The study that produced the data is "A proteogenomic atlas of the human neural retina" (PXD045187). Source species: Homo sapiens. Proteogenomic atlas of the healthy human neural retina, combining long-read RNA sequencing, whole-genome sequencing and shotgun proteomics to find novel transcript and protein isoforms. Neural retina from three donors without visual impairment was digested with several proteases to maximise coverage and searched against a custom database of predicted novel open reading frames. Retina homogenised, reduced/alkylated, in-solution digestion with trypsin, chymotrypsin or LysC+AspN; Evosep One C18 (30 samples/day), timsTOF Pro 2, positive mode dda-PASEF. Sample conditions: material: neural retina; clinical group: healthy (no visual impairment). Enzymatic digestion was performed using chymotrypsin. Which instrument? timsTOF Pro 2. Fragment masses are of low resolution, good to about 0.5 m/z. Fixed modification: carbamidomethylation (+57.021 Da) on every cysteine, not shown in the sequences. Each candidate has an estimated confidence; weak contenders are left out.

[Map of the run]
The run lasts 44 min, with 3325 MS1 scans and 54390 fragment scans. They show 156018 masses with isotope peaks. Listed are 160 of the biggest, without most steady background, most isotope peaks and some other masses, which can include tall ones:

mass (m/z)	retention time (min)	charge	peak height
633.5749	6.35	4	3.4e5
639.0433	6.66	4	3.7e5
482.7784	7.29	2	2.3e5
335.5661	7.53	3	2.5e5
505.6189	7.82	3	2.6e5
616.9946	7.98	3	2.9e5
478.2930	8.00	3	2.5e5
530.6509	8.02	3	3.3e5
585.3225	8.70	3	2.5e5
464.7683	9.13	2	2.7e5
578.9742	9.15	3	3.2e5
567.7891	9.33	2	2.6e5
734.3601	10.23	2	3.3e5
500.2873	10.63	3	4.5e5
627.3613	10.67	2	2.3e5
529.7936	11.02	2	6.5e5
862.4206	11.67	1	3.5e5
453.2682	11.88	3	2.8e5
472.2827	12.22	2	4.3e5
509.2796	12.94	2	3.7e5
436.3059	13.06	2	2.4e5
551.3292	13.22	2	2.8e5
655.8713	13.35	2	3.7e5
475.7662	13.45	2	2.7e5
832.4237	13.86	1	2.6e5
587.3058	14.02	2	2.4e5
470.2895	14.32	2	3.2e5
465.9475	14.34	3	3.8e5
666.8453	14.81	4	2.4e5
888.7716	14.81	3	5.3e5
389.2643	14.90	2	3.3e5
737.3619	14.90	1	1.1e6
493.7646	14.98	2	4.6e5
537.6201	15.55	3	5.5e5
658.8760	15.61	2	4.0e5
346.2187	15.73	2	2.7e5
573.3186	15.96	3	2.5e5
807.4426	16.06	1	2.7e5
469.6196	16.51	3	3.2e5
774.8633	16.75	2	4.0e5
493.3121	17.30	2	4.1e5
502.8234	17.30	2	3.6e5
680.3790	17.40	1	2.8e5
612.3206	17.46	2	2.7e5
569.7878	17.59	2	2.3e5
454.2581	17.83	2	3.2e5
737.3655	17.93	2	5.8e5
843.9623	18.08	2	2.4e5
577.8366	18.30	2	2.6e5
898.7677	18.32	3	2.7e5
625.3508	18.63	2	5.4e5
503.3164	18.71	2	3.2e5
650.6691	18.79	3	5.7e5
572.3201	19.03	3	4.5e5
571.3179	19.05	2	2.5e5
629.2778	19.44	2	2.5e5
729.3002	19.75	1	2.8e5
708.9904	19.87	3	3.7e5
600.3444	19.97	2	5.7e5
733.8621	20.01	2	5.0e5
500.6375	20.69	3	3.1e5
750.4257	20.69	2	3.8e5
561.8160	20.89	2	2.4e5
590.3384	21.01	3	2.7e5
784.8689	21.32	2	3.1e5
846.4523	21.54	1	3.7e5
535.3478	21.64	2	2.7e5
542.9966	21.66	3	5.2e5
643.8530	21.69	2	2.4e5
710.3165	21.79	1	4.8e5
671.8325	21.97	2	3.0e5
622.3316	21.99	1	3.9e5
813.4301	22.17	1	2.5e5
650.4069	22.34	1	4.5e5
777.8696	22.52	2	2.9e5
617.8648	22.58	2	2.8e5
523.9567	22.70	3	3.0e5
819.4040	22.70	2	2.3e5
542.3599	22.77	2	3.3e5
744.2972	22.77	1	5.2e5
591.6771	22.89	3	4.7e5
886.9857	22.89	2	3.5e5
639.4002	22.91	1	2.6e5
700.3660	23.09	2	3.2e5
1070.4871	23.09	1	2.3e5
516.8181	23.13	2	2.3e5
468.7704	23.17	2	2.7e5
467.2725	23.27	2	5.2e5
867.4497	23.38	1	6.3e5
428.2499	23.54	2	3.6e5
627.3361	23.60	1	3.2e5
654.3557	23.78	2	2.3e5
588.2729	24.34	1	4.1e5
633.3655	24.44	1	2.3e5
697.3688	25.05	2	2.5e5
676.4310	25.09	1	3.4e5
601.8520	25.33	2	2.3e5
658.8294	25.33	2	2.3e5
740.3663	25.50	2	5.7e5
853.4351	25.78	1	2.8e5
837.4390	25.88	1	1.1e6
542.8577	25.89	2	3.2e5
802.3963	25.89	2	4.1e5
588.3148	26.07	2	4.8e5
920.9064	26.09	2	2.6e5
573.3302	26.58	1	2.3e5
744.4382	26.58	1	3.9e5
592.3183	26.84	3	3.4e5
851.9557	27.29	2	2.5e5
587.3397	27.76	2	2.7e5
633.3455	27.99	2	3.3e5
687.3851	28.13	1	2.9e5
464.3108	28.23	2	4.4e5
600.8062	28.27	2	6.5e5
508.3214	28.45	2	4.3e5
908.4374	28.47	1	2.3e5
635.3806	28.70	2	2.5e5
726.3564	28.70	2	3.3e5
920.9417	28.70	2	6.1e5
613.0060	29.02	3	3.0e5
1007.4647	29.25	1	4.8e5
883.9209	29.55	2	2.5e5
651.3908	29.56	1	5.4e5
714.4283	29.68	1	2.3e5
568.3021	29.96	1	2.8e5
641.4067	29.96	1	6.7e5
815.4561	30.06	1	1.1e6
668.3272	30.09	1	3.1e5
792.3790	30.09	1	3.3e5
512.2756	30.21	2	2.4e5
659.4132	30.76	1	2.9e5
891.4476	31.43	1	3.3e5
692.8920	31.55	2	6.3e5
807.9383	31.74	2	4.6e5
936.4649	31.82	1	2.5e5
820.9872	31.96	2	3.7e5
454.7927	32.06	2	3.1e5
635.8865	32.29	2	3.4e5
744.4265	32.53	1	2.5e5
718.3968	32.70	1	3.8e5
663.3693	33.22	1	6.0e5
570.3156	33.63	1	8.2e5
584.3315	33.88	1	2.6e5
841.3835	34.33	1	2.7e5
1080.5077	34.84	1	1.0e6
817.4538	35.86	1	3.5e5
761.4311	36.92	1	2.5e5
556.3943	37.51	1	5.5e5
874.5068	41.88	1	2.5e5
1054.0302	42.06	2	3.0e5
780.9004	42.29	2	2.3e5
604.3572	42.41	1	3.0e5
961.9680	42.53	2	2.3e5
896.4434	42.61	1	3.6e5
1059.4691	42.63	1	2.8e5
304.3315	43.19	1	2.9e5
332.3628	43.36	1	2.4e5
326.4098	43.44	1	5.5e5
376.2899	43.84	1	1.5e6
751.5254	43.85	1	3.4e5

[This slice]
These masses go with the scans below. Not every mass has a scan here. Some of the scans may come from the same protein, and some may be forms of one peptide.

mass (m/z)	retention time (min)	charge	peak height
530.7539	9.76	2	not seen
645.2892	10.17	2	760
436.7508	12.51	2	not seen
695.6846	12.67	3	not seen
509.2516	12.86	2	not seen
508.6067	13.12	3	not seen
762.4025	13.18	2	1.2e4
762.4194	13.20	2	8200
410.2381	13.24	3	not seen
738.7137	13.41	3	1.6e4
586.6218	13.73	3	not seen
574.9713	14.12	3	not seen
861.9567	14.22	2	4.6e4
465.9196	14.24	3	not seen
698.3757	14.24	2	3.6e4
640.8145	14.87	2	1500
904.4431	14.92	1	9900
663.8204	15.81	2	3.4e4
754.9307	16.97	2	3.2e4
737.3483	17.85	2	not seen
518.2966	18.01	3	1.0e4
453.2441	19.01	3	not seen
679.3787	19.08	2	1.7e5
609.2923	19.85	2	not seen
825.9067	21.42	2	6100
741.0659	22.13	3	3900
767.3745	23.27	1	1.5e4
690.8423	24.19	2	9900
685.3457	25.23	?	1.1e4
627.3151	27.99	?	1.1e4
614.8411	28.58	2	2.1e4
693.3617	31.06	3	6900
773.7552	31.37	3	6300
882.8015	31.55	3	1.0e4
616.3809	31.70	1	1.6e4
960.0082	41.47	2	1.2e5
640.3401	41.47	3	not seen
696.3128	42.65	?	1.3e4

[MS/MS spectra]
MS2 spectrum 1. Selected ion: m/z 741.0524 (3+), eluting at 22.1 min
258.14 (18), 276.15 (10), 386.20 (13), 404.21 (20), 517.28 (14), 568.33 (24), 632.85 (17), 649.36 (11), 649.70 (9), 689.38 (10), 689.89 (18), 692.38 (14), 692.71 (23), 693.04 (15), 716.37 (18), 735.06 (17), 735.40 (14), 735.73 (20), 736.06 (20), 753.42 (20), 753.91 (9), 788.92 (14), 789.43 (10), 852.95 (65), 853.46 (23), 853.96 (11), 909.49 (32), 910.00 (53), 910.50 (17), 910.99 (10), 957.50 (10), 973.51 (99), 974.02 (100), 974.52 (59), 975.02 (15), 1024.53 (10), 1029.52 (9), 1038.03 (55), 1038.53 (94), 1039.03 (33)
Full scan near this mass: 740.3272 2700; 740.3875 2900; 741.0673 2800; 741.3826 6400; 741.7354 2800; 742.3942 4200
Peptide call: KKLHEEEIQELQAQIQEQ (99%)
From: Vimentin (VIM, P08670)
Annotation: 973.51 is b16++, 1038.53 is b17++, 852.95 is b14++, 909.49 is b15++, 568.33 is b9++, 753.42 is b12++, 404.21 is y3, 716.37 is y6, 258.14 is y2-H2O, 735.06 is p-H2O+++, 632.85 is b10++, 788.92 is b13++, 517.28 is y4, 386.20 is y3-H2O, 276.15 is y2, 689.38 is b11++, 957.50 is y8

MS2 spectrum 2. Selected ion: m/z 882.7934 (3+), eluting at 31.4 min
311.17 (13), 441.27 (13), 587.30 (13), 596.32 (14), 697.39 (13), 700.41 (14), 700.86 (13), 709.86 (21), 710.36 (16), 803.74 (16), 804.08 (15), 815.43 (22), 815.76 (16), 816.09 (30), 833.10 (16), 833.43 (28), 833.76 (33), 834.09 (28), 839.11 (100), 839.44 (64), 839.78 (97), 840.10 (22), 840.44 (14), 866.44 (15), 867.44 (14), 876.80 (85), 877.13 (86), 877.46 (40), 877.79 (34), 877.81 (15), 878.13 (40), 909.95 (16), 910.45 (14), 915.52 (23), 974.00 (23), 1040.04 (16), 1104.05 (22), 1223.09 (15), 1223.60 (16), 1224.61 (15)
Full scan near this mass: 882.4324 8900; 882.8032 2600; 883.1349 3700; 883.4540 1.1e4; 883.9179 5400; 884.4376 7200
Peptide call: QAQIQEQHVQIDVDVSKPDLTAAL (90%)
From: Vimentin (VIM, P08670)
Annotation: 839.11 is b23+++, 877.13 is p-H2O+++, 974.00 is b17++, 915.52 is y9, 1104.05 is y20++, 709.86 is b12++, 1040.04 is y19++, 815.76 is b22+++, 909.95 is b16++, 866.44 is b15++, 1223.09 is b22++, 700.41 is y7, 311.17 is b3-NH3, 441.27 is b4, 700.86 is b12-H2O++

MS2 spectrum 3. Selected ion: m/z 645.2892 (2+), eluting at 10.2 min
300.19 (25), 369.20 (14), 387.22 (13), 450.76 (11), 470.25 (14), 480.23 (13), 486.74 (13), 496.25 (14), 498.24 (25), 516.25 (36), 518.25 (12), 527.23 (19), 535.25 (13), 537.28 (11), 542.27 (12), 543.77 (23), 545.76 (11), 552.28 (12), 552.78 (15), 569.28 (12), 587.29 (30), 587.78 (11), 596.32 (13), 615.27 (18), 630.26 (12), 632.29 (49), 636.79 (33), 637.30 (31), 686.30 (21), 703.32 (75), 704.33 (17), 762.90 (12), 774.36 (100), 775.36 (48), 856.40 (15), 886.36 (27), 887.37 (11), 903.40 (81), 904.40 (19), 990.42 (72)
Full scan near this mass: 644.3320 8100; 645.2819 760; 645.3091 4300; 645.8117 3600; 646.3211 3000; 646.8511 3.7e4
Peptide call: ADLSEAANRNND (99%)
From: Vimentin (VIM, P08670)
Annotation: 774.36 is y7, 903.40 is y8, 703.32 is y6, 990.42 is y9, 632.29 is y5, 775.36 is y7 M+1, 516.25 is b5, 587.29 is b6, 886.36 is y8-NH3, 300.19 is b3, 498.24 is b5-H2O, 686.30 is y6-NH3, 904.40 is y8 M+1, 615.27 is y5-NH3, 704.33 is y6 M+1, 369.20 is b4-H2O, 387.22 is b4, 552.28 is y10++, 518.25 is y4, 569.28 is b6-H2O, 887.37 is y8-NH3 M+1

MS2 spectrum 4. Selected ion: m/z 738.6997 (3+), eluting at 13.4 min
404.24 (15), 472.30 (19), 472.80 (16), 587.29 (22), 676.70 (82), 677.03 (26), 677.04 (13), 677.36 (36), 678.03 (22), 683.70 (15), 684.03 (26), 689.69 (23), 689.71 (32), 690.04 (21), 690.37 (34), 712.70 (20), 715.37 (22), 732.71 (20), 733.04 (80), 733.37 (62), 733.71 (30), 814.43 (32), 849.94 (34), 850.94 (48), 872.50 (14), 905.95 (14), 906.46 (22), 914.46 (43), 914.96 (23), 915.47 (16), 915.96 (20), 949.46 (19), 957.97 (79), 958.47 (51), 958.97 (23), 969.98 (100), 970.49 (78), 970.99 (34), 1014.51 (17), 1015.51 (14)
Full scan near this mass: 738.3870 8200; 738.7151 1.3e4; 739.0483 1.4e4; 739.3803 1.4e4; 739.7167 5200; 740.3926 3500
Peptide call: ADLSEAANRNNDALRQAKQE (90%)
From: Vimentin (VIM, P08670)
Annotation: 969.98 is b18++, 676.70 is y18+++, 733.04 is p-H2O+++, 957.97 is y17++, 914.46 is y16++, 849.94 is y15++, 814.43 is y14++, 689.71 is b19+++, 587.29 is b6, 715.37 is y19+++, 472.30 is y8++, 1014.51 is y18++, 404.24 is y3, 872.50 is y7

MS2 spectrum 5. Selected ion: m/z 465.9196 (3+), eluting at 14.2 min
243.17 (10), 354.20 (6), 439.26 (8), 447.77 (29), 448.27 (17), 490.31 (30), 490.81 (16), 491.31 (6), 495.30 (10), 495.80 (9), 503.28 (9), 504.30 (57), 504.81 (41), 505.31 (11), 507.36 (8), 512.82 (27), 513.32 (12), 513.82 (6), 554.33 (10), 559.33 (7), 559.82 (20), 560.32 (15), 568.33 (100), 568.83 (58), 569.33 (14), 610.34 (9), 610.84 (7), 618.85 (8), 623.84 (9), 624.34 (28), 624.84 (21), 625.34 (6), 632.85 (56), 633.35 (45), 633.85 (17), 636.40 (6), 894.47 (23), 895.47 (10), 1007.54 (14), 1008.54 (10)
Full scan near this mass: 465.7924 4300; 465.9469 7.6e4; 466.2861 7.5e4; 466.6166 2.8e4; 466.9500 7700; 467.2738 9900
Peptide call: KKLHEEEIQEL (99%)
From: Vimentin (VIM, P08670)
Annotation: 568.33 is b9++, 504.30 is b8++, 632.85 is b10++, 490.31 is b4-NH3, 447.77 is b7++, 894.47 is b7, 1007.54 is b8, 243.17 is y2-H2O, 895.47 is b7 M+1, 495.30 is b8-H2O++, 1008.54 is b8 M+1, 623.84 is b10-H2O++, 507.36 is b4, 559.33 is b9-H2O++, 636.40 is b5

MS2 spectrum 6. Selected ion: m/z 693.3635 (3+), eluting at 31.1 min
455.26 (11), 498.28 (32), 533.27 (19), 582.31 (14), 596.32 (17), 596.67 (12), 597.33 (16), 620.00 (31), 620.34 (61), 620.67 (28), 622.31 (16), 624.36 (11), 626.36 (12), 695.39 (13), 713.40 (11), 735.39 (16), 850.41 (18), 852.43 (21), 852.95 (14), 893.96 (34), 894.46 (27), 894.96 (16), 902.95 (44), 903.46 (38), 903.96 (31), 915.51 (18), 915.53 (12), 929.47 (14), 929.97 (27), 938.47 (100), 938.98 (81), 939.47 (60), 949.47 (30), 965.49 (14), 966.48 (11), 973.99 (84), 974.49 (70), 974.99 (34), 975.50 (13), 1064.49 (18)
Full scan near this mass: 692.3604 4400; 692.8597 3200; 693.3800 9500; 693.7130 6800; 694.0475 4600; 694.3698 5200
Relative to scan 2, this peptide measures about 568.29 Da lighter. The peaks in common include that scan's y9. Moved by the same mass, divided by the ion's charge: scan 2's b15++ to 582.31 (b10++ here), b22++ to 938.47 (b17++ here).
Peptide call: EQHVQIDVDVSKPDLTAAL (99%)
From: Vimentin (VIM, P08670)
Annotation: 938.47 is b17++, 973.99 is b18++, 902.95 is b16++, 893.96 is b16-H2O++, 949.47 is b8, 852.43 is b15++, 915.51 is y9, 850.41 is b7, 1064.49 is b9, 735.39 is b6, 622.31 is b5, 929.47 is b17-H2O++, 582.31 is b10++

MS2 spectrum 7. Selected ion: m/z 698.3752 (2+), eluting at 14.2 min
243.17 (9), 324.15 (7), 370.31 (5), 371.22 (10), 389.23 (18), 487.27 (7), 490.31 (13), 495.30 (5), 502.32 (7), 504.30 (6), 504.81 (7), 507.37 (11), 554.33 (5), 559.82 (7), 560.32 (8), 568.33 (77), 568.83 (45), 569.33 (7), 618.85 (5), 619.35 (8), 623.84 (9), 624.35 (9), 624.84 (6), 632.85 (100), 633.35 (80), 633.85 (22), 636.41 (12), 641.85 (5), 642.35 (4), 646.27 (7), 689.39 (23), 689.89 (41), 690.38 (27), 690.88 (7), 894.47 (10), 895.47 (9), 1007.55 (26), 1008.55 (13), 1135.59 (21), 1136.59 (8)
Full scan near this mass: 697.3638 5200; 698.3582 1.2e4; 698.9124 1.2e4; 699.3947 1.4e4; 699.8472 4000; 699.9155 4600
Same neutral mass as scan 5, in a different charge state and at about the same time. Recurring here: that scan's b4, b5, b7, b8, b8++, b9++ and b10++.
Peptide call: KKLHEEEIQEL (99%)
From: Vimentin (VIM, P08670)
Annotation: 632.85 is b10++, 568.33 is b9++, 1007.55 is b8, 689.39 is p-H2O++, 1135.59 is b9, 389.23 is y3, 1008.55 is b8 M+1, 490.31 is b4-NH3, 636.41 is b5, 507.37 is b4, 894.47 is b7, 371.22 is y3-H2O, 243.17 is y2-H2O, 619.35 is b5-NH3, 1136.59 is b9 M+1, 502.32 is y4, 504.30 is b8++, 370.31 is b3

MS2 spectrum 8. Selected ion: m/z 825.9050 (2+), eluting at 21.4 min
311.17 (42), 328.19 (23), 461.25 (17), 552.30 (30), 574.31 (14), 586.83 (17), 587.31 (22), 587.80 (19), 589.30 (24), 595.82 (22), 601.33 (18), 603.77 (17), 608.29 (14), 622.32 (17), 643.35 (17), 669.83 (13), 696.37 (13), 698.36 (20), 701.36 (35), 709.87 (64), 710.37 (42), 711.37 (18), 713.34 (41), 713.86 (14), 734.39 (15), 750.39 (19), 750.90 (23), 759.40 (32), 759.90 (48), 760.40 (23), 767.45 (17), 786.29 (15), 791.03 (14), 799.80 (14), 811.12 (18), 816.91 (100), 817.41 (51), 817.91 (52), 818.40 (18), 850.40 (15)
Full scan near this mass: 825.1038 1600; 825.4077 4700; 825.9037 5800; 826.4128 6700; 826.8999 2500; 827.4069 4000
Peptide call: QAQIQEQHVQIDVD (70%) or anything else (30%)
From: Vimentin (VIM, P08670), if the peptide is right
Annotation: 816.91 is p-H2O++, 709.87 is b12++, 311.17 is b3-NH3, 759.40 is b13++, 552.30 is b5-NH3, 589.30 is y5, 328.19 is b3, 698.36 is b6, 461.25 is y4

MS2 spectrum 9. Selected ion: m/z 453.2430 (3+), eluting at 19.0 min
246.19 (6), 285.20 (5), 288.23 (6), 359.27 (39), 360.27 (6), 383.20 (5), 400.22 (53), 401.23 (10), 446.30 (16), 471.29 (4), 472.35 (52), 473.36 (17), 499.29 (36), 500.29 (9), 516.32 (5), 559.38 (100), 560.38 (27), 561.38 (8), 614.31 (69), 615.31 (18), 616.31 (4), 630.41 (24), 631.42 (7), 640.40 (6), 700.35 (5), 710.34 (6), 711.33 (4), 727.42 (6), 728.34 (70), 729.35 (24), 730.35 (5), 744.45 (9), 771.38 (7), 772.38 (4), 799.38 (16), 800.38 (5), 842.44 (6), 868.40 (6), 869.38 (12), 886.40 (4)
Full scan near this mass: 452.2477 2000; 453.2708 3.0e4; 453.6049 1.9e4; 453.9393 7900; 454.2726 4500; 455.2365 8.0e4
Peptide call: RQDVDNASLARL (99%)
From: Vimentin (VIM, P08670)
Annotation: 559.38 is y5, 728.34 is b6, 614.31 is b5, 400.22 is b3 or b7++, 472.35 is y4, 359.27 is y3, 499.29 is b4, 560.38 is y5 M+1, 729.35 is b6 M+1, 630.41 is y6, 615.31 is b5 M+1, 473.36 is y4 M+1, 799.38 is b7, 869.38 is b8-NH3, 744.45 is y7, 631.42 is y6 M+1, 710.34 is b6-H2O, 842.44 is y8-NH3, 360.27 is y3 M+1, 288.23 is y2, 868.40 is b8-H2O, 727.42 is y7-NH3, 285.20 is b2, 383.20 is b3-NH3, 800.38 is b7 M+1, 886.40 is b8

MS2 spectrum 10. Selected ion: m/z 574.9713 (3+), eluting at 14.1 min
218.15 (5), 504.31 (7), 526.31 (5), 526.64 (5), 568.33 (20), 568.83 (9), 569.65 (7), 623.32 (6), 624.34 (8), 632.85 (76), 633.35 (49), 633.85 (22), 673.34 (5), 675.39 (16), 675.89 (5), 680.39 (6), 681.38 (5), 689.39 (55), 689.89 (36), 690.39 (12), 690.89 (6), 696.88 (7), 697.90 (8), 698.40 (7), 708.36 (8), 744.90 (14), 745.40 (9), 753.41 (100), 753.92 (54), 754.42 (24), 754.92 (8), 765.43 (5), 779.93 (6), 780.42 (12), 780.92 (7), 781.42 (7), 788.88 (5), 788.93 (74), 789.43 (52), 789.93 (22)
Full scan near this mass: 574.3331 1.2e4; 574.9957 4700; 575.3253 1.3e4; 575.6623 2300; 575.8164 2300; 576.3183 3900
Compared with scan 5, this peptide measures about 327.16 Da heavier. Recurring here: scan 5's b8++, b9++ and b10++.
Peptide call: KKLHEEEIQELQAQ (99%)
From: Vimentin (VIM, P08670)
Annotation: 753.41 is b12++, 632.85 is b10++, 788.93 is b13++, 689.39 is b11++, 568.33 is b9++, 504.31 is b8++, 698.40 is y6-H2O, 218.15 is y2, 765.43 is b6

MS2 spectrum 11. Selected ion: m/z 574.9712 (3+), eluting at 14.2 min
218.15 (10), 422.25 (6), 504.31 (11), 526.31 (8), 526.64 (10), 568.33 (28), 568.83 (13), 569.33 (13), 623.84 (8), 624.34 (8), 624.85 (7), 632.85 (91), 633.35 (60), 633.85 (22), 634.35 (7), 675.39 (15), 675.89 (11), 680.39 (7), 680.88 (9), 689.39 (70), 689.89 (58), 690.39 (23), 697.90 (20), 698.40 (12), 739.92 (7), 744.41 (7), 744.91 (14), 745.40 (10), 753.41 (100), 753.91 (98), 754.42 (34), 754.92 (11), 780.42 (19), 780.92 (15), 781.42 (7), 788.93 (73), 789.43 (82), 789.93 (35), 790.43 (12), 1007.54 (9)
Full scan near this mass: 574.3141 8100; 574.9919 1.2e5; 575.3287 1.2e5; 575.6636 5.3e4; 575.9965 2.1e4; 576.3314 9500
Same precursor as scan 10 and at about the same time. Shared peaks include that scan's b8++, b9++, b10++, b11++, b12++, b13++ and y2.
Peptide call: KKLHEEEIQELQAQ (90%)
From: Vimentin (VIM, P08670)
Annotation: 753.41 is b12++, 632.85 is b10++, 788.93 is b13++, 689.39 is b11++, 568.33 is b9++, 698.40 is y6-H2O, 504.31 is b8++, 218.15 is y2, 1007.54 is b8, 526.31 is b13+++ or y13-H2O+++, 623.84 is b10-H2O++, 744.41 is b12-H2O++, 680.39 is b11-H2O++, 422.25 is b10+++

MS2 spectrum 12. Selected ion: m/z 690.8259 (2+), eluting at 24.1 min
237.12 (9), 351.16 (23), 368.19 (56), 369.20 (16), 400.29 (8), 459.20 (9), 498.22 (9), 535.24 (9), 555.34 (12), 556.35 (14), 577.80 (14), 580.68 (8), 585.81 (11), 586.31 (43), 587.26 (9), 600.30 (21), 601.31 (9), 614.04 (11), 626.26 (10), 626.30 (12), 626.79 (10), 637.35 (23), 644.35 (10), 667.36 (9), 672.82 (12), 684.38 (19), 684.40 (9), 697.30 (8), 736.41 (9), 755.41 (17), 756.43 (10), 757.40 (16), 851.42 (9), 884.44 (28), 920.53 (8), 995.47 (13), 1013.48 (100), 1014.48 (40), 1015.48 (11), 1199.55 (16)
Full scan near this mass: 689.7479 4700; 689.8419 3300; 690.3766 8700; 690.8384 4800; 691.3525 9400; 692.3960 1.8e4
Peptide call: AKNLQEAEEWY (99%)
From: Vimentin (VIM, P08670) (or a close relative)
Annotation: 1013.48 is b9, 368.19 is y2, 1014.48 is b9 M+1, 884.44 is b8, 351.16 is y2-NH3, 600.30 is b10++, 684.38 is b6, 755.41 is b7, 369.20 is y2 M+1, 1199.55 is b10, 995.47 is b9-H2O, 555.34 is b5, 626.30 is y4, 756.43 is b7 M+1, 667.36 is b6-NH3, 697.30 is y5

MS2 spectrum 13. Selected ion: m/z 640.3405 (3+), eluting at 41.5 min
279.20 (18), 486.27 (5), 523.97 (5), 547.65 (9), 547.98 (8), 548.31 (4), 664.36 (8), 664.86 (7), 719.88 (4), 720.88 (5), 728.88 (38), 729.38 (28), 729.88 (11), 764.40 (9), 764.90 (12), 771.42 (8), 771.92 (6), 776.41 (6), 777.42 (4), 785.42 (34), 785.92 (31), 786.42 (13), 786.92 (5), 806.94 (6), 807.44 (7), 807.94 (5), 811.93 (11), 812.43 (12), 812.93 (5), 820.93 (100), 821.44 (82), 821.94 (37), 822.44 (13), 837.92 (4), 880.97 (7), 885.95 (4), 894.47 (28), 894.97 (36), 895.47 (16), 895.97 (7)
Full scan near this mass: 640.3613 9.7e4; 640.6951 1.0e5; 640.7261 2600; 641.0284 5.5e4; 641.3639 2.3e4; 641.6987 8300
Peptide call: DLERKVESLQEEIAFL (90%)
From: Vimentin (VIM, P08670)
Annotation: 820.93 is b14++, 728.88 is b12++, 785.42 is b13++, 894.47 is b15++, 279.20 is y2, 811.93 is b14-H2O++, 547.65 is b14+++, 664.36 is b11++, 776.41 is b13-H2O++, 719.88 is b12-H2O++

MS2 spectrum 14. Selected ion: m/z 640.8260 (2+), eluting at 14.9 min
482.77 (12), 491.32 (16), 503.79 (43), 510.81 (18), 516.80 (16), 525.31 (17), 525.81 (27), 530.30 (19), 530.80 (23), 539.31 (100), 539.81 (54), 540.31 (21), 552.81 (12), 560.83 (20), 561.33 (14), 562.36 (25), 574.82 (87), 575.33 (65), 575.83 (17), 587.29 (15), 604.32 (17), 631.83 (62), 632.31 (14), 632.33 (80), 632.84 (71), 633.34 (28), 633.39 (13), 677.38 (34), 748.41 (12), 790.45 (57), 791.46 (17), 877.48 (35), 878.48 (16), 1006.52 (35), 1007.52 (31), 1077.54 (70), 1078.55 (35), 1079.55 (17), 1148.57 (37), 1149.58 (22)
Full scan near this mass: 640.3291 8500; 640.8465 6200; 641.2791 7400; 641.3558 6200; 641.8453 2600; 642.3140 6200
Peptide call: KSKFADLSEAAN (99%)
From: Vimentin (VIM, P08670)
Annotation: 539.31 is b10++, 574.82 is b11++, 1077.54 is b10, 631.83 is p-H2O++, 790.45 is y8 or b7, 503.79 is b9++, 1148.57 is b11, 1006.52 is b9, 877.48 is b8, 1078.55 is b10 M+1, 677.38 is b6, 562.36 is b5, 1149.58 is b11 M+1, 604.32 is y6, 491.32 is b4, 878.48 is b8 M+1, 587.29 is y6-NH3

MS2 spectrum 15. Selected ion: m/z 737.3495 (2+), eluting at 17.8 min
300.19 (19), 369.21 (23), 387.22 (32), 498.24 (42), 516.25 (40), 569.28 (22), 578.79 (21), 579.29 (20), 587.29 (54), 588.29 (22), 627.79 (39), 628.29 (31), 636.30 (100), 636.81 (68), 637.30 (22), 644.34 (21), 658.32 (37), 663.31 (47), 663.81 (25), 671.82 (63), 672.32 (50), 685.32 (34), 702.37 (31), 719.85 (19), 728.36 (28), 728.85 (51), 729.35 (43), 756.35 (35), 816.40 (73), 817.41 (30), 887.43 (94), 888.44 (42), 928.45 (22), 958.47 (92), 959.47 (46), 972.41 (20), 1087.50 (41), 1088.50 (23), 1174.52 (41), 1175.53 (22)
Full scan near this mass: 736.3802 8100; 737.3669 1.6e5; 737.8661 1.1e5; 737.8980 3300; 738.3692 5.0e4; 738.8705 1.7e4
Relative to scan 3, this peptide measures about 184.12 Da heavier. Shared peaks include scan 3's b3, b4, b5 and b6. Moved by the same mass: scan 3's y4 to 702.37 (y6 here), y5 to 816.40 (y7 here), y6 to 887.43 (y8 here), y7 to 958.47 (y9 here), y8 to 1087.50 (y10 here).
Peptide call: ADLSEAANRNNDAL (99%)
From: Vimentin (VIM, P08670)
Annotation: 636.30 is b12++, 887.43 is y8, 958.47 is y9, 816.40 is y7, 671.82 is b13++, 587.29 is b6, 959.47 is y9 M+1, 888.44 is y8 M+1, 498.24 is b5-H2O, 1174.52 is y11, 1087.50 is y10, 516.25 is b5, 658.32 is b7, 387.22 is b4, 702.37 is y6, 817.41 is y7 M+1, 728.36 is p-H2O++, 1088.50 is y10 M+1, 369.21 is b4-H2O, 569.28 is b6-H2O, 588.29 is b6 M+1, 1175.53 is y11 M+1, 928.45 is b9, 578.79 is b11++ or y11-H2O++, 644.34 is y12++, 300.19 is b3

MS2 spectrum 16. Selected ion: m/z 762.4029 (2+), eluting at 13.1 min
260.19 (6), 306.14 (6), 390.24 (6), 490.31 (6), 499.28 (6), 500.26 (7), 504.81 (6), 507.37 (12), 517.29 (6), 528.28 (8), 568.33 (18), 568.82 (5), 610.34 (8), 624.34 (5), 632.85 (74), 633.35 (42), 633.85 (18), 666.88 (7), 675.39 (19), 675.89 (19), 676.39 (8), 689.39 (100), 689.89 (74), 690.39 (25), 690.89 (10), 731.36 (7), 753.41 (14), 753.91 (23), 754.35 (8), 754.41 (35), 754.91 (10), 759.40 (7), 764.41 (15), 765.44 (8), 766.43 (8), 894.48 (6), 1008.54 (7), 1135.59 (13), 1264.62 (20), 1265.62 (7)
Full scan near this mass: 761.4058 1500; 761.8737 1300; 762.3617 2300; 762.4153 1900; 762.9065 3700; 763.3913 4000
Relative to scan 5, this peptide measures about 128.05 Da heavier. Shared peaks include scan 5's b4, b7, b9++ and b10++. Shifted by that mass: that scan's b8 to 1135.59 (b9 here).
Peptide call: KKLHEEEIQELQ (99%)
From: Vimentin (VIM, P08670)
Annotation: 689.39 is b11++ or y11-H2O++, 632.85 is b10++, 1264.62 is b10, 568.33 is b9++, 753.41 is p-H2O++, 1135.59 is b9, 507.37 is b4, 765.44 is b6, 759.40 is y6, 500.26 is y4-NH3, 1265.62 is b10 M+1, 499.28 is y4-H2O, 894.48 is b7, 260.19 is y2, 490.31 is b4-NH3, 517.29 is y4

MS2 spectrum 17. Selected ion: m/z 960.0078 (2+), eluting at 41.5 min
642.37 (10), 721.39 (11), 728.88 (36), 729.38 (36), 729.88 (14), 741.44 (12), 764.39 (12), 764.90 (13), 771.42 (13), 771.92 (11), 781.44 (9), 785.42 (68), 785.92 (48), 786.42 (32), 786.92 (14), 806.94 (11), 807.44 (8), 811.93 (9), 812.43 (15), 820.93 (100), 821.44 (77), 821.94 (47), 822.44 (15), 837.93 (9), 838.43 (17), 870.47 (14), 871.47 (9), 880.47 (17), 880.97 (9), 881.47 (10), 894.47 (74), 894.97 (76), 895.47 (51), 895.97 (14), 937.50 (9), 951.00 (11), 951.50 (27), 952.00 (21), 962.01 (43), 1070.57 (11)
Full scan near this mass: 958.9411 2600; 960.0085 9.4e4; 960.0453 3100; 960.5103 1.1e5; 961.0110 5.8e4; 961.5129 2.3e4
Same neutral mass as scan 13, at another charge and at about the same time. Shared peaks include that scan's b12++, b13++, b14++ and b15++.
Peptide call: DLERKVESLQEEIAFL (99%)
From: Vimentin (VIM, P08670)
Annotation: 820.93 is b14++, 894.47 is b15++, 785.42 is b13++, 728.88 is b12++, 870.47 is b7, 741.44 is b6, 1070.57 is b9, 951.00 is p-H2O++, 721.39 is y6, 642.37 is b5, 871.47 is b7 M+1, 781.44 is y13++

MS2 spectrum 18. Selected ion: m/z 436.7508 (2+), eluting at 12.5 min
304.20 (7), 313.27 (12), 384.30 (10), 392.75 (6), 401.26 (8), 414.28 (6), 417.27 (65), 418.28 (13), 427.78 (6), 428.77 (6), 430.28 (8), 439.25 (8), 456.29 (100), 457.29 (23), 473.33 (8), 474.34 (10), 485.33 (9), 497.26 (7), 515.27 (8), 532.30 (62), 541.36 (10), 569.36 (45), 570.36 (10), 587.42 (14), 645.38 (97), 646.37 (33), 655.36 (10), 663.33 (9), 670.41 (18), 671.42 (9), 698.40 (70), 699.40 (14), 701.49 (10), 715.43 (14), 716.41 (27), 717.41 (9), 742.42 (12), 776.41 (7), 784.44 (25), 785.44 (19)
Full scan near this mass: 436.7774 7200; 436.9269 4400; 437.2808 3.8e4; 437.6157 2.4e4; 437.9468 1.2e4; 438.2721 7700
Peptide call: ARLDLER (45%) or ARIDLER (45%) or RALDIER (5%)
From: Vimentin (VIM, P08670) (or a close relative)
Annotation (first sequence): 456.29 is b4, 645.38 is y5, 698.40 is b6, 417.27 is y3, 532.30 is y4, 569.36 is b5, 646.37 is y5 M+1, 784.44 is y6-NH3, 457.29 is b4 M+1, 670.41 is a6, 699.40 is b6 M+1, 418.28 is y3 M+1, 313.27 is a3, 541.36 is a5, 570.36 is b5 M+1, 515.27 is y4-NH3, 439.25 is b4-NH3, 401.26 is y6++, 304.20 is y2, 427.78 is p-H2O++

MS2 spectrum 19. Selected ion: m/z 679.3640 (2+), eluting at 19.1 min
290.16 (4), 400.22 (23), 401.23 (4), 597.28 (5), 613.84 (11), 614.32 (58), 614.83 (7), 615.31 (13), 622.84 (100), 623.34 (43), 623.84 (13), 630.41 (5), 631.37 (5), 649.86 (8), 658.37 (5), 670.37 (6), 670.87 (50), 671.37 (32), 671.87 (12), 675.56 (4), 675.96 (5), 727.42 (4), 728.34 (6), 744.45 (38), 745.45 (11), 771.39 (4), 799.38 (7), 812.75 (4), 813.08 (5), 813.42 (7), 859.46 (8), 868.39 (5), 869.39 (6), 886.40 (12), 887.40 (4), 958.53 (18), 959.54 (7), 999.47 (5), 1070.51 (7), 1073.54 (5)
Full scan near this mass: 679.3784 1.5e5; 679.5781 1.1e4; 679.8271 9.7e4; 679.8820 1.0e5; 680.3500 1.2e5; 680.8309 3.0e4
Same neutral mass as scan 9, at another charge and at about the same time. Recurring here: scan 9's b5, b6, b7, b8, y6 and y7.
Peptide call: RQDVDNASLARL (99%)
From: Vimentin (VIM, P08670)
Annotation: 614.32 is b5, 744.45 is y7, 400.22 is b3, 958.53 is y9, 886.40 is b8, 745.45 is y7 M+1, 613.84 is b11++, 859.46 is y8, 799.38 is b7, 1070.51 is b10, 959.54 is y9 M+1, 670.37 is p-H2O++, 869.39 is b8-NH3, 728.34 is b6, 868.39 is b8-H2O, 999.47 is b9, 597.28 is b5-NH3, 1073.54 is y10, 630.41 is y6, 887.40 is b8 M+1, 771.39 is a7, 727.42 is y7-NH3, 401.23 is b3 M+1

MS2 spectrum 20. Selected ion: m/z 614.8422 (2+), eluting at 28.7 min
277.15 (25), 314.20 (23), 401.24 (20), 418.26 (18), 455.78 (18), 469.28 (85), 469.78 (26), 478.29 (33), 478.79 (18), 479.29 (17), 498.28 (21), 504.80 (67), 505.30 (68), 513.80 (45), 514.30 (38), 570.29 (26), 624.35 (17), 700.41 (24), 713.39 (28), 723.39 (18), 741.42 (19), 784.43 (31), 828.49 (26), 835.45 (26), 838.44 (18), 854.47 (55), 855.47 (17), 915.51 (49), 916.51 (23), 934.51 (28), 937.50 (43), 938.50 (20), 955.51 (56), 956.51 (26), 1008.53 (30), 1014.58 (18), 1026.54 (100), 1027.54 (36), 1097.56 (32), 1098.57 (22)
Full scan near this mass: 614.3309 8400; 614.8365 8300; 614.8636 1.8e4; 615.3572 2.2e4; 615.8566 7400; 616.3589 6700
Against scan 6, this peptide measures about 849.40 Da lighter. Recurring here: scan 6's y9. Moved by the same mass, divided by the ion's charge: that scan's b16++ to 478.29 (b9++ here), b17++ to 513.80 (b10++ here).
Peptide call: VDVSKPDLTAAL (99%)
From: Vimentin (VIM, P08670)
Annotation: 1026.54 is b10, 955.51 is b9, 854.47 is b8, 915.51 is y9, 513.80 is b10++, 937.50 is b9-H2O, 1027.54 is b10 M+1, 478.29 is b9++, 1097.56 is b11, 1008.53 is b10-H2O, 713.39 is a7, 956.51 is b9 M+1, 828.49 is y8, 700.41 is y7, 916.51 is y9 M+1, 314.20 is b3, 1098.57 is b11 M+1, 401.24 is b4, 741.42 is b7, 723.39 is b7-H2O, 1014.58 is y10, 855.47 is b8 M+1

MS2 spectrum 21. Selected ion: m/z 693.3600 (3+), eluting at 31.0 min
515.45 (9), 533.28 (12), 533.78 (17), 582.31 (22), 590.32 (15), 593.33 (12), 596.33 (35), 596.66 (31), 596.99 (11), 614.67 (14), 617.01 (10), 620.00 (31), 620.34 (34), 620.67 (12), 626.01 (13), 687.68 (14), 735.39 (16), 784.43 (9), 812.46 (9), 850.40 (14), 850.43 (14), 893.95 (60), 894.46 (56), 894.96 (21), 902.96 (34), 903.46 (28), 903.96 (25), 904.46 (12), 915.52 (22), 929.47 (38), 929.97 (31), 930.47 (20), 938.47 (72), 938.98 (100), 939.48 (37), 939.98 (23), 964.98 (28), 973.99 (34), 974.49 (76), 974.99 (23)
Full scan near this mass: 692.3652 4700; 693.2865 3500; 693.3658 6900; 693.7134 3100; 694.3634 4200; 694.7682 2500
Same precursor as scan 6 and at about the same time. Recurring here: that scan's b6, b7, b10++, b16++ and y9.
Peptide call: EQHVQIDVDVSKPDLTAAL (90%)
From: Vimentin (VIM, P08670)
Annotation: 938.98 is b17++, 974.49 is b18++, 902.96 is b16++, 915.52 is y9, 582.31 is b10++, 735.39 is b6, 850.40 is b7, 687.68 is p-H2O+++, 626.01 is b11++, 617.01 is b11-H2O++

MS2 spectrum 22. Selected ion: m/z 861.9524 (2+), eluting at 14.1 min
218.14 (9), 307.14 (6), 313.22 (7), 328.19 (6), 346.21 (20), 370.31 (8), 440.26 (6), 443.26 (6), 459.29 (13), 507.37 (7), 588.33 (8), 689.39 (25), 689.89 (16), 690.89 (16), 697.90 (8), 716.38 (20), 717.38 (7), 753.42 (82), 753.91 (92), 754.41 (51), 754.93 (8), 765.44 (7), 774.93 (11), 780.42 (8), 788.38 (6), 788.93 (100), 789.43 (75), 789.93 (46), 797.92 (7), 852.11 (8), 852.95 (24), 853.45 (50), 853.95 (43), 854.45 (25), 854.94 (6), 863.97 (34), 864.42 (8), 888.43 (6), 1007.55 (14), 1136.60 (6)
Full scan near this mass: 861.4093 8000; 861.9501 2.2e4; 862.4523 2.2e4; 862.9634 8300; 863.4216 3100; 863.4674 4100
The same neutral mass as scan 11, at another charge and at about the same time. Recurring here: scan 11's b8, b11++, b12++ and y2.
Peptide call: KKLHEEEIQELQAQ (99%)
From: Vimentin (VIM, P08670)
Annotation: 788.93 is b13++ or y13-H2O++, 753.42 is b12++, 689.39 is b11++, 852.95 is p-H2O++, 346.21 is y3, 716.38 is y6, 1007.55 is b8, 459.29 is y4, 218.14 is y2, 588.33 is y5, 370.31 is b3, 717.38 is y6 M+1, 797.92 is y13++, 507.37 is b4, 765.44 is b6, 328.19 is y3-H2O

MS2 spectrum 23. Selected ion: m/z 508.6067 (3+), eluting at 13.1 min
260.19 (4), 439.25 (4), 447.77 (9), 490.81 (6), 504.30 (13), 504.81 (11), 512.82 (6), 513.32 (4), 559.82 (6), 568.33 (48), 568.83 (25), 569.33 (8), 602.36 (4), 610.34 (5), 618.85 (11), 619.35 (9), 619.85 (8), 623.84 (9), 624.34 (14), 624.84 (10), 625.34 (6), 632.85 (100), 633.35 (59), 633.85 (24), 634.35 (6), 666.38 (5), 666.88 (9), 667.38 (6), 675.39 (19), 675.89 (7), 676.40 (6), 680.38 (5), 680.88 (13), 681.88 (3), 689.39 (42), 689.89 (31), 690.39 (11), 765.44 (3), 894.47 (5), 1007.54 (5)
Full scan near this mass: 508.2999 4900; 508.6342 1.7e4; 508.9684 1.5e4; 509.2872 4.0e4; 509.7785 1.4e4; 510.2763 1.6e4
The same neutral mass as scan 16, in a different charge state and at about the same time. Recurring here: that scan's b6, b7, b9++, b10++ and y2.
Peptide call: KKLHEEEIQELQ (99%)
From: Vimentin (VIM, P08670)
Annotation: 632.85 is b10++, 568.33 is b9++, 689.39 is b11++, 504.30 is b8++, 619.35 is b5-NH3, 447.77 is b7++, 623.84 is b10-H2O++, 1007.54 is b8, 680.38 is b11-H2O++, 894.47 is b7, 260.19 is y2, 765.44 is b6

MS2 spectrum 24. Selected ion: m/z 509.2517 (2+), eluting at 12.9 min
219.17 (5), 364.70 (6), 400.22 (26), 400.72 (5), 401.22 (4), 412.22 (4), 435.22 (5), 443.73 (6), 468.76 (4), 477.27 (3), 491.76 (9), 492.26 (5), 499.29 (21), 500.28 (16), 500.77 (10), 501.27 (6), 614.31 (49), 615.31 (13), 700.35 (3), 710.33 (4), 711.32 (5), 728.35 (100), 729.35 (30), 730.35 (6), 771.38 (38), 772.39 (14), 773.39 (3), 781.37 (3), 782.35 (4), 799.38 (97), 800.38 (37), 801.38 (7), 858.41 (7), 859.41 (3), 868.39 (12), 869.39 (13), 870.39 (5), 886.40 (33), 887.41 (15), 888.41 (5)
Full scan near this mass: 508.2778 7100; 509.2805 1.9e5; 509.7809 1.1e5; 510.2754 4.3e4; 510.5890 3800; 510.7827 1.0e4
Against scan 9, this peptide measures about 340.22 Da lighter. The peaks in common include scan 9's b4, b5, b6, b7 and b8. Moved by the same mass: that scan's y5 to 219.17 (y2 here).
Peptide call: RQDVDNASL (99%)
From: Vimentin (VIM, P08670)
Annotation: 728.35 is b6, 799.38 is b7, 614.31 is b5, 800.38 is b7 M+1, 886.40 is b8, 729.35 is b6 M+1, 400.22 is b3, 499.29 is b4, 887.41 is b8 M+1, 615.31 is b5 M+1, 869.39 is b8-NH3, 868.39 is b8-H2O, 858.41 is a8, 219.17 is y2, 711.32 is b6-NH3, 870.39 is b8-NH3 M+1, 782.35 is b7-NH3, 710.33 is b6-H2O, 700.35 is a6, 781.37 is b7-H2O

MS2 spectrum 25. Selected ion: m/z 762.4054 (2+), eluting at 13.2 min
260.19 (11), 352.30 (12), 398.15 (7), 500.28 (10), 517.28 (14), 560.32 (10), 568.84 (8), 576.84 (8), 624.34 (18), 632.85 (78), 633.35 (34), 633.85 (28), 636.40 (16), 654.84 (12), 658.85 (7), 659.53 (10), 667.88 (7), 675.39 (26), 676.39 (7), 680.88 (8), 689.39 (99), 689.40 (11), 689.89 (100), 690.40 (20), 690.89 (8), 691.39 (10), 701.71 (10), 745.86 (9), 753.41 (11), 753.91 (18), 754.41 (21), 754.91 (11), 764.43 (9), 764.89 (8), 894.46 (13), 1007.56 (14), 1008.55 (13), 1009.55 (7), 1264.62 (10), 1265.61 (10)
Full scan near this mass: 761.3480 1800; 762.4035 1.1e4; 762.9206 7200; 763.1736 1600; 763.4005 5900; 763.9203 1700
Same neutral mass as scan 23, at another charge and at about the same time. The peaks in common include scan 23's b7, b8, b10++ and y2.
Peptide call: KKLHEEEIQELQ (99%)
From: Vimentin (VIM, P08670)
Annotation: 689.39 is b11++ or y11-H2O++, 632.85 is b10++, 636.40 is b5, 517.28 is y4, 1007.56 is b8, 894.46 is b7, 352.30 is b3-H2O, 260.19 is y2, 753.41 is p-H2O++, 1264.62 is b10, 500.28 is y4-NH3, 1265.61 is b10 M+1

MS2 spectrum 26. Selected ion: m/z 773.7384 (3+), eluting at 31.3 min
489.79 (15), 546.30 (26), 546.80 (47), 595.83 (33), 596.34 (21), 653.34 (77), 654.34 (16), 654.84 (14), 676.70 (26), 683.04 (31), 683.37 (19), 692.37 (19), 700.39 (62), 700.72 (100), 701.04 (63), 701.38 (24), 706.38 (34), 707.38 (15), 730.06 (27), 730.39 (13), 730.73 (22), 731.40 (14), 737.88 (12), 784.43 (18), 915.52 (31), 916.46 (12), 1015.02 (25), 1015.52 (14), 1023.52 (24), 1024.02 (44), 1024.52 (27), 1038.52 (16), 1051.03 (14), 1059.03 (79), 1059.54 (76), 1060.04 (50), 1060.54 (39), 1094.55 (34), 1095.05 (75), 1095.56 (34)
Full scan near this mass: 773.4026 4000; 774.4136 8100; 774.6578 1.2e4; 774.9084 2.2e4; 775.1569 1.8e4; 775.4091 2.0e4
Compared with scan 6, the neutral mass is about 241.12 Da heavier. Shared peaks include that scan's y9. Moved by the same mass, divided by the ion's charge: scan 6's b17++ to 1059.03 (b19++ here), b18++ to 1095.05 (b20++ here).
Peptide call: IQEQHVQIDVDVSKPDLTAAL (90%)
From: Vimentin (VIM, P08670)
Annotation: 700.72 is y7, 1059.03 is b19++, 653.34 is b11++, 1095.05 is b20++, 1024.02 is b18++, 595.83 is b10++, 915.52 is y9, 683.04 is b18+++, 730.39 is b20+++ or y20-H2O+++, 916.46 is y9 M+1

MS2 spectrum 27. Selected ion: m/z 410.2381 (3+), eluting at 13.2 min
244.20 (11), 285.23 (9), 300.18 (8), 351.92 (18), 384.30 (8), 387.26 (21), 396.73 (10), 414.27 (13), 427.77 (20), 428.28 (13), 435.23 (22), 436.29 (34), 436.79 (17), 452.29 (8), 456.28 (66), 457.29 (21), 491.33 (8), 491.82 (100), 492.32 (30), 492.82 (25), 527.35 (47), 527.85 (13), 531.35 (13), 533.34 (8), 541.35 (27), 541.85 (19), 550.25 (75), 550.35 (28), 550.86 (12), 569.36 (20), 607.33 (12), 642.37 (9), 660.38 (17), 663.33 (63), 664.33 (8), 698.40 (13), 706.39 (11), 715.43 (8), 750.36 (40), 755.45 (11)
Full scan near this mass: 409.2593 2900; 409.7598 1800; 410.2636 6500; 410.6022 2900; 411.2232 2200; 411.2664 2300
Peptide call: ARLDLERKVE (99%)
From: Vimentin (VIM, P08670)
Annotation: 491.82 is b8++, 456.28 is b4, 541.35 is b9++, 387.26 is y6++, 457.29 is b4 M+1, 569.36 is b5, 427.77 is b7++, 660.38 is y5, 531.35 is y4, 698.40 is b6, 755.45 is y6-H2O, 642.37 is y5-H2O, 285.23 is b5++

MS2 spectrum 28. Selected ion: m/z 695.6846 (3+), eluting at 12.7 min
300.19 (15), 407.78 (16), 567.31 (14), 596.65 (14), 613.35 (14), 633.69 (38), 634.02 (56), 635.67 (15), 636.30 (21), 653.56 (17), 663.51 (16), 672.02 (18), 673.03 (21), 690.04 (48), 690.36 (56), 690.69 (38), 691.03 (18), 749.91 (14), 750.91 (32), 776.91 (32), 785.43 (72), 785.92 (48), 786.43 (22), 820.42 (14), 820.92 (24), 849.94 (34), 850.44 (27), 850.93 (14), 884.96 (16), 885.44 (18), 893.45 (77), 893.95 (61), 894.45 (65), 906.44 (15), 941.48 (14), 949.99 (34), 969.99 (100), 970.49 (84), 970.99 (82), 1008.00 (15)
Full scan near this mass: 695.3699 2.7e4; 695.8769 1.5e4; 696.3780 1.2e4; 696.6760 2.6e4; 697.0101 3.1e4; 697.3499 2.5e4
Compared with scan 4, the neutral mass is about 129.05 Da lighter. The peaks in common include that scan's b18++. Shifted by that mass, divided by the ion's charge: that scan's y8++ to 407.78 (y7++ here), y14++ to 749.91 (y13++ here), y15++ to 785.43 (y14++ here), y16++ to 849.94 (y15++ here), y17++ to 893.45 (y16++ here).
Peptide call: ADLSEAANRNNDALRQAKQ (99%)
From: Vimentin (VIM, P08670)
Annotation: 969.99 is b18++, 893.45 is y16++, 785.43 is y14++, 634.02 is y17+++, 690.04 is p-H2O+++, 849.94 is y15++, 949.99 is y17++, 636.30 is b12++, 672.02 is b13++, 407.78 is y7++, 300.19 is b3, 906.44 is b17++, 1008.00 is y18++, 749.91 is y13++, 567.31 is y15+++, 613.35 is y5-NH3

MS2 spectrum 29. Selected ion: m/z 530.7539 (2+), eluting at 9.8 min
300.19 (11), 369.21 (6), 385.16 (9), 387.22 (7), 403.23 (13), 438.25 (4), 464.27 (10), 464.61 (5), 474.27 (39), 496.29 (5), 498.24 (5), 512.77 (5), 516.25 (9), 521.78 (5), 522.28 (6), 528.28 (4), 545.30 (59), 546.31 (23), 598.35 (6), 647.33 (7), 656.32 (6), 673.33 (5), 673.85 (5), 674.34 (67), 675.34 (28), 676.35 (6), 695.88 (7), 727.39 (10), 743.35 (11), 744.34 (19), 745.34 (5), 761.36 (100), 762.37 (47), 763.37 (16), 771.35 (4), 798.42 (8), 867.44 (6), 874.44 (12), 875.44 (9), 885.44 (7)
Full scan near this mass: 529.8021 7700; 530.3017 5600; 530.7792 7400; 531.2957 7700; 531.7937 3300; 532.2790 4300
Against scan 3, this peptide measures about 229.07 Da lighter. The peaks in common include that scan's b3, b4 and b5. Moved by the same mass: scan 3's y5 to 403.23 (y3 here), y6 to 474.27 (y4 here), y7 to 545.30 (y5 here), y8 to 674.34 (y6 here), y9 to 761.36 (y7 here).
Peptide call: ADLSEAANRN (99%)
From: Vimentin (VIM, P08670)
Annotation: 761.36 is y7, 674.34 is y6, 545.30 is y5, 762.37 is y7 M+1, 474.27 is y4, 675.34 is y6 M+1, 546.31 is y5 M+1, 744.34 is y7-NH3 or a8, 403.23 is y3, 874.44 is y8, 300.19 is b3, 743.35 is y7-H2O, 516.25 is b5, 385.16 is y3-H2O, 387.22 is b4, 369.21 is b4-H2O, 656.32 is y6-H2O, 521.78 is p-H2O++, 498.24 is b5-H2O, 528.28 is y5-NH3

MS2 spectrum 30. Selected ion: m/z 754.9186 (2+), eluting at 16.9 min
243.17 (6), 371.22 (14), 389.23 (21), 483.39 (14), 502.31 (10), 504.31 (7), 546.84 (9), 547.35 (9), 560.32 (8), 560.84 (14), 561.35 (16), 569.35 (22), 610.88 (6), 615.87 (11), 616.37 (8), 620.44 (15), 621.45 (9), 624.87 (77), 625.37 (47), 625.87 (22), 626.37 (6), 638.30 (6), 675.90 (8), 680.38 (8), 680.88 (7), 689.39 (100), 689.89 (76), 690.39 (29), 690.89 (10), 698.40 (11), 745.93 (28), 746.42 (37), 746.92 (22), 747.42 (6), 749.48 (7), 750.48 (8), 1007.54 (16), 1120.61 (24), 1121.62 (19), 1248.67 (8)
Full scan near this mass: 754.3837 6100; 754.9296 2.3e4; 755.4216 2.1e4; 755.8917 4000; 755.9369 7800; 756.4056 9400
Compared with scan 5, the neutral mass is about 113.09 Da heavier. Moved by the same mass, divided by the ion's charge: that scan's b4 to 620.44 (b5 here), b5 to 749.48 (b6 here), b7 to 1007.54 (b8 here), b7++ to 504.31 (b8++ here), b8 to 1120.61 (b9 here).
Peptide call: LKKLHEEEIQEL (99%)
From: Vimentin (VIM, P08670)
Annotation: 689.39 is b11++ or y11-H2O++, 624.87 is b10++, 745.93 is p-H2O++, 1120.61 is b9, 389.23 is y3, 1121.62 is b9 M+1, 1007.54 is b8, 620.44 is b5, 483.39 is b4, 371.22 is y3-H2O, 560.84 is b9++, 698.40 is y11++, 502.31 is y4, 1248.67 is b10, 680.38 is b11-H2O++, 504.31 is b8++, 749.48 is b6, 243.17 is y2-H2O

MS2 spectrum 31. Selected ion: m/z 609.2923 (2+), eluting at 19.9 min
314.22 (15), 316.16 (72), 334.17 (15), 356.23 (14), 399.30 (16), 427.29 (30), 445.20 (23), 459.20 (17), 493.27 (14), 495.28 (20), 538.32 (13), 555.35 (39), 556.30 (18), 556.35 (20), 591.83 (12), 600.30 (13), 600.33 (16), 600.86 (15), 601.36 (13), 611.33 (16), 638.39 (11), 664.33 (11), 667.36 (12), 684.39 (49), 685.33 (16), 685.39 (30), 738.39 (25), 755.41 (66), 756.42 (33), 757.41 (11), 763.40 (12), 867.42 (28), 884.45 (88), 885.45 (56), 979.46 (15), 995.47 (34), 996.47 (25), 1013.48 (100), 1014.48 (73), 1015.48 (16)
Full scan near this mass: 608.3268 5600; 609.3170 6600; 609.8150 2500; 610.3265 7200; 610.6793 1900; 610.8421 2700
Against scan 12, this peptide measures about 163.07 Da lighter. The peaks in common include that scan's b5, b6, b7, b8 and b9.
Peptide call: AKNLQEAEEW (99%)
From: Vimentin (VIM, P08670) (or a close relative)
Annotation: 1013.48 is b9, 884.45 is b8, 1014.48 is b9 M+1, 316.16 is y2-H2O, 755.41 is b7, 885.45 is b8 M+1, 684.39 is b6, 555.35 is b5, 995.47 is b9-H2O, 756.42 is b7 M+1, 427.29 is b4, 867.42 is b8-NH3, 738.39 is b7-NH3, 445.20 is y3-H2O, 556.30 is b5 M+1, 399.30 is a4, 685.33 is b6 M+1, 600.33 is p-H2O++, 314.22 is b3, 334.17 is y2, 538.32 is b5-NH3, 667.36 is b6-NH3

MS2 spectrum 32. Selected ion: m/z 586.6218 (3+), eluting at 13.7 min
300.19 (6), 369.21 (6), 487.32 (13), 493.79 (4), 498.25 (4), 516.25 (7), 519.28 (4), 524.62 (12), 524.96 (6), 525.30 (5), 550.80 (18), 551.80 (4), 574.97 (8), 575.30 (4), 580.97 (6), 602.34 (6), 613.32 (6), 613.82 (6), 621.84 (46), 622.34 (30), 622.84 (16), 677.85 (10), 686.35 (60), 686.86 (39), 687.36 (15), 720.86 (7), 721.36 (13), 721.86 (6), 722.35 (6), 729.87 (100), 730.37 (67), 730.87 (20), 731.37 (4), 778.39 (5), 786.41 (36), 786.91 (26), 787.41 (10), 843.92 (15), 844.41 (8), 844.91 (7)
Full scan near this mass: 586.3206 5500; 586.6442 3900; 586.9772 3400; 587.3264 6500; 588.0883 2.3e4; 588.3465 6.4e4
Relative to scan 15, the neutral mass is about 284.16 Da heavier. Shared peaks include that scan's b3 and b5. Moved by the same mass, divided by the ion's charge: that scan's y12++ to 786.41 (y14++ here).
Peptide call: ADLSEAANRNNDALRQ (99%)
From: Vimentin (VIM, P08670)
Annotation: 729.87 is y13++, 686.35 is y12++, 621.84 is y11++, 786.41 is y14++, 550.80 is y9++, 843.92 is y15++, 487.32 is y4, 524.62 is y14+++, 516.25 is b5, 602.34 is y5, 369.21 is b4-H2O, 300.19 is b3, 498.25 is b5-H2O, 493.79 is y8++

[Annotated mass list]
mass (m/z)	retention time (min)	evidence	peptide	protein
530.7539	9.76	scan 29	ADLSEAANRN	VIM
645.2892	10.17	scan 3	ADLSEAANRNND	VIM
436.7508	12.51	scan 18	ARLDLER (I or L uncertain)	VIM (or a close relative)
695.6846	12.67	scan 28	ADLSEAANRNNDALRQAKQ	VIM
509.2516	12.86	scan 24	RQDVDNASL	VIM
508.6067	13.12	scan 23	KKLHEEEIQELQ	VIM
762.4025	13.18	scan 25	KKLHEEEIQELQ	VIM
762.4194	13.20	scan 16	KKLHEEEIQELQ	VIM
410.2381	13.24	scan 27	ARLDLERKVE	VIM
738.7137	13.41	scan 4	ADLSEAANRNNDALRQAKQE	VIM
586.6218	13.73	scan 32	ADLSEAANRNNDALRQ	VIM
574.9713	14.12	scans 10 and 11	KKLHEEEIQELQAQ	VIM
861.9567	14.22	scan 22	KKLHEEEIQELQAQ	VIM
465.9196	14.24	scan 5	KKLHEEEIQEL	VIM
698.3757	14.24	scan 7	KKLHEEEIQEL	VIM
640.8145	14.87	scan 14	KSKFADLSEAAN	VIM
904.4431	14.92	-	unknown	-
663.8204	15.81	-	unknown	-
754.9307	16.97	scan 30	LKKLHEEEIQEL	VIM
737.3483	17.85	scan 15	ADLSEAANRNNDAL	VIM
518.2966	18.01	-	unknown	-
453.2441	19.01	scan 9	RQDVDNASLARL	VIM
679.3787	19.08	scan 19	RQDVDNASLARL	VIM
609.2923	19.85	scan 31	AKNLQEAEEW	VIM (or a close relative)
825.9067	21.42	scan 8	QAQIQEQHVQIDVD (uncertain)	VIM, if the peptide is right
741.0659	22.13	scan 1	KKLHEEEIQELQAQIQEQ	VIM
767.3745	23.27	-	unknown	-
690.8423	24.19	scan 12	AKNLQEAEEWY	VIM (or a close relative)
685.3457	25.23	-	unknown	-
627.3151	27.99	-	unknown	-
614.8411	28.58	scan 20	VDVSKPDLTAAL	VIM
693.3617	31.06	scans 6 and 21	EQHVQIDVDVSKPDLTAAL	VIM
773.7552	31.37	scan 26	IQEQHVQIDVDVSKPDLTAAL	VIM
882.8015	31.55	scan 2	QAQIQEQHVQIDVDVSKPDLTAAL	VIM
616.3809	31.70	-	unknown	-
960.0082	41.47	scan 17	DLERKVESLQEEIAFL	VIM
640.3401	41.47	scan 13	DLERKVESLQEEIAFL	VIM
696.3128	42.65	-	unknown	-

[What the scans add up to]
- Scans 1, 2, 3, 4, 5, 6, 7, 9, 10, 11, 12, 13, 14, 15, 16, 17, 18, 19, 20, 21, 22, 23, 24, 25, 26, 27, 28, 29, 30, 31 and 32: 23 peptides of Vimentin (VIM, P08670). These scans cover residues 207-269 and 281-315 of its 466 residues. 3 of the peptides could also come from a close relative. Scan 8 may belong here too.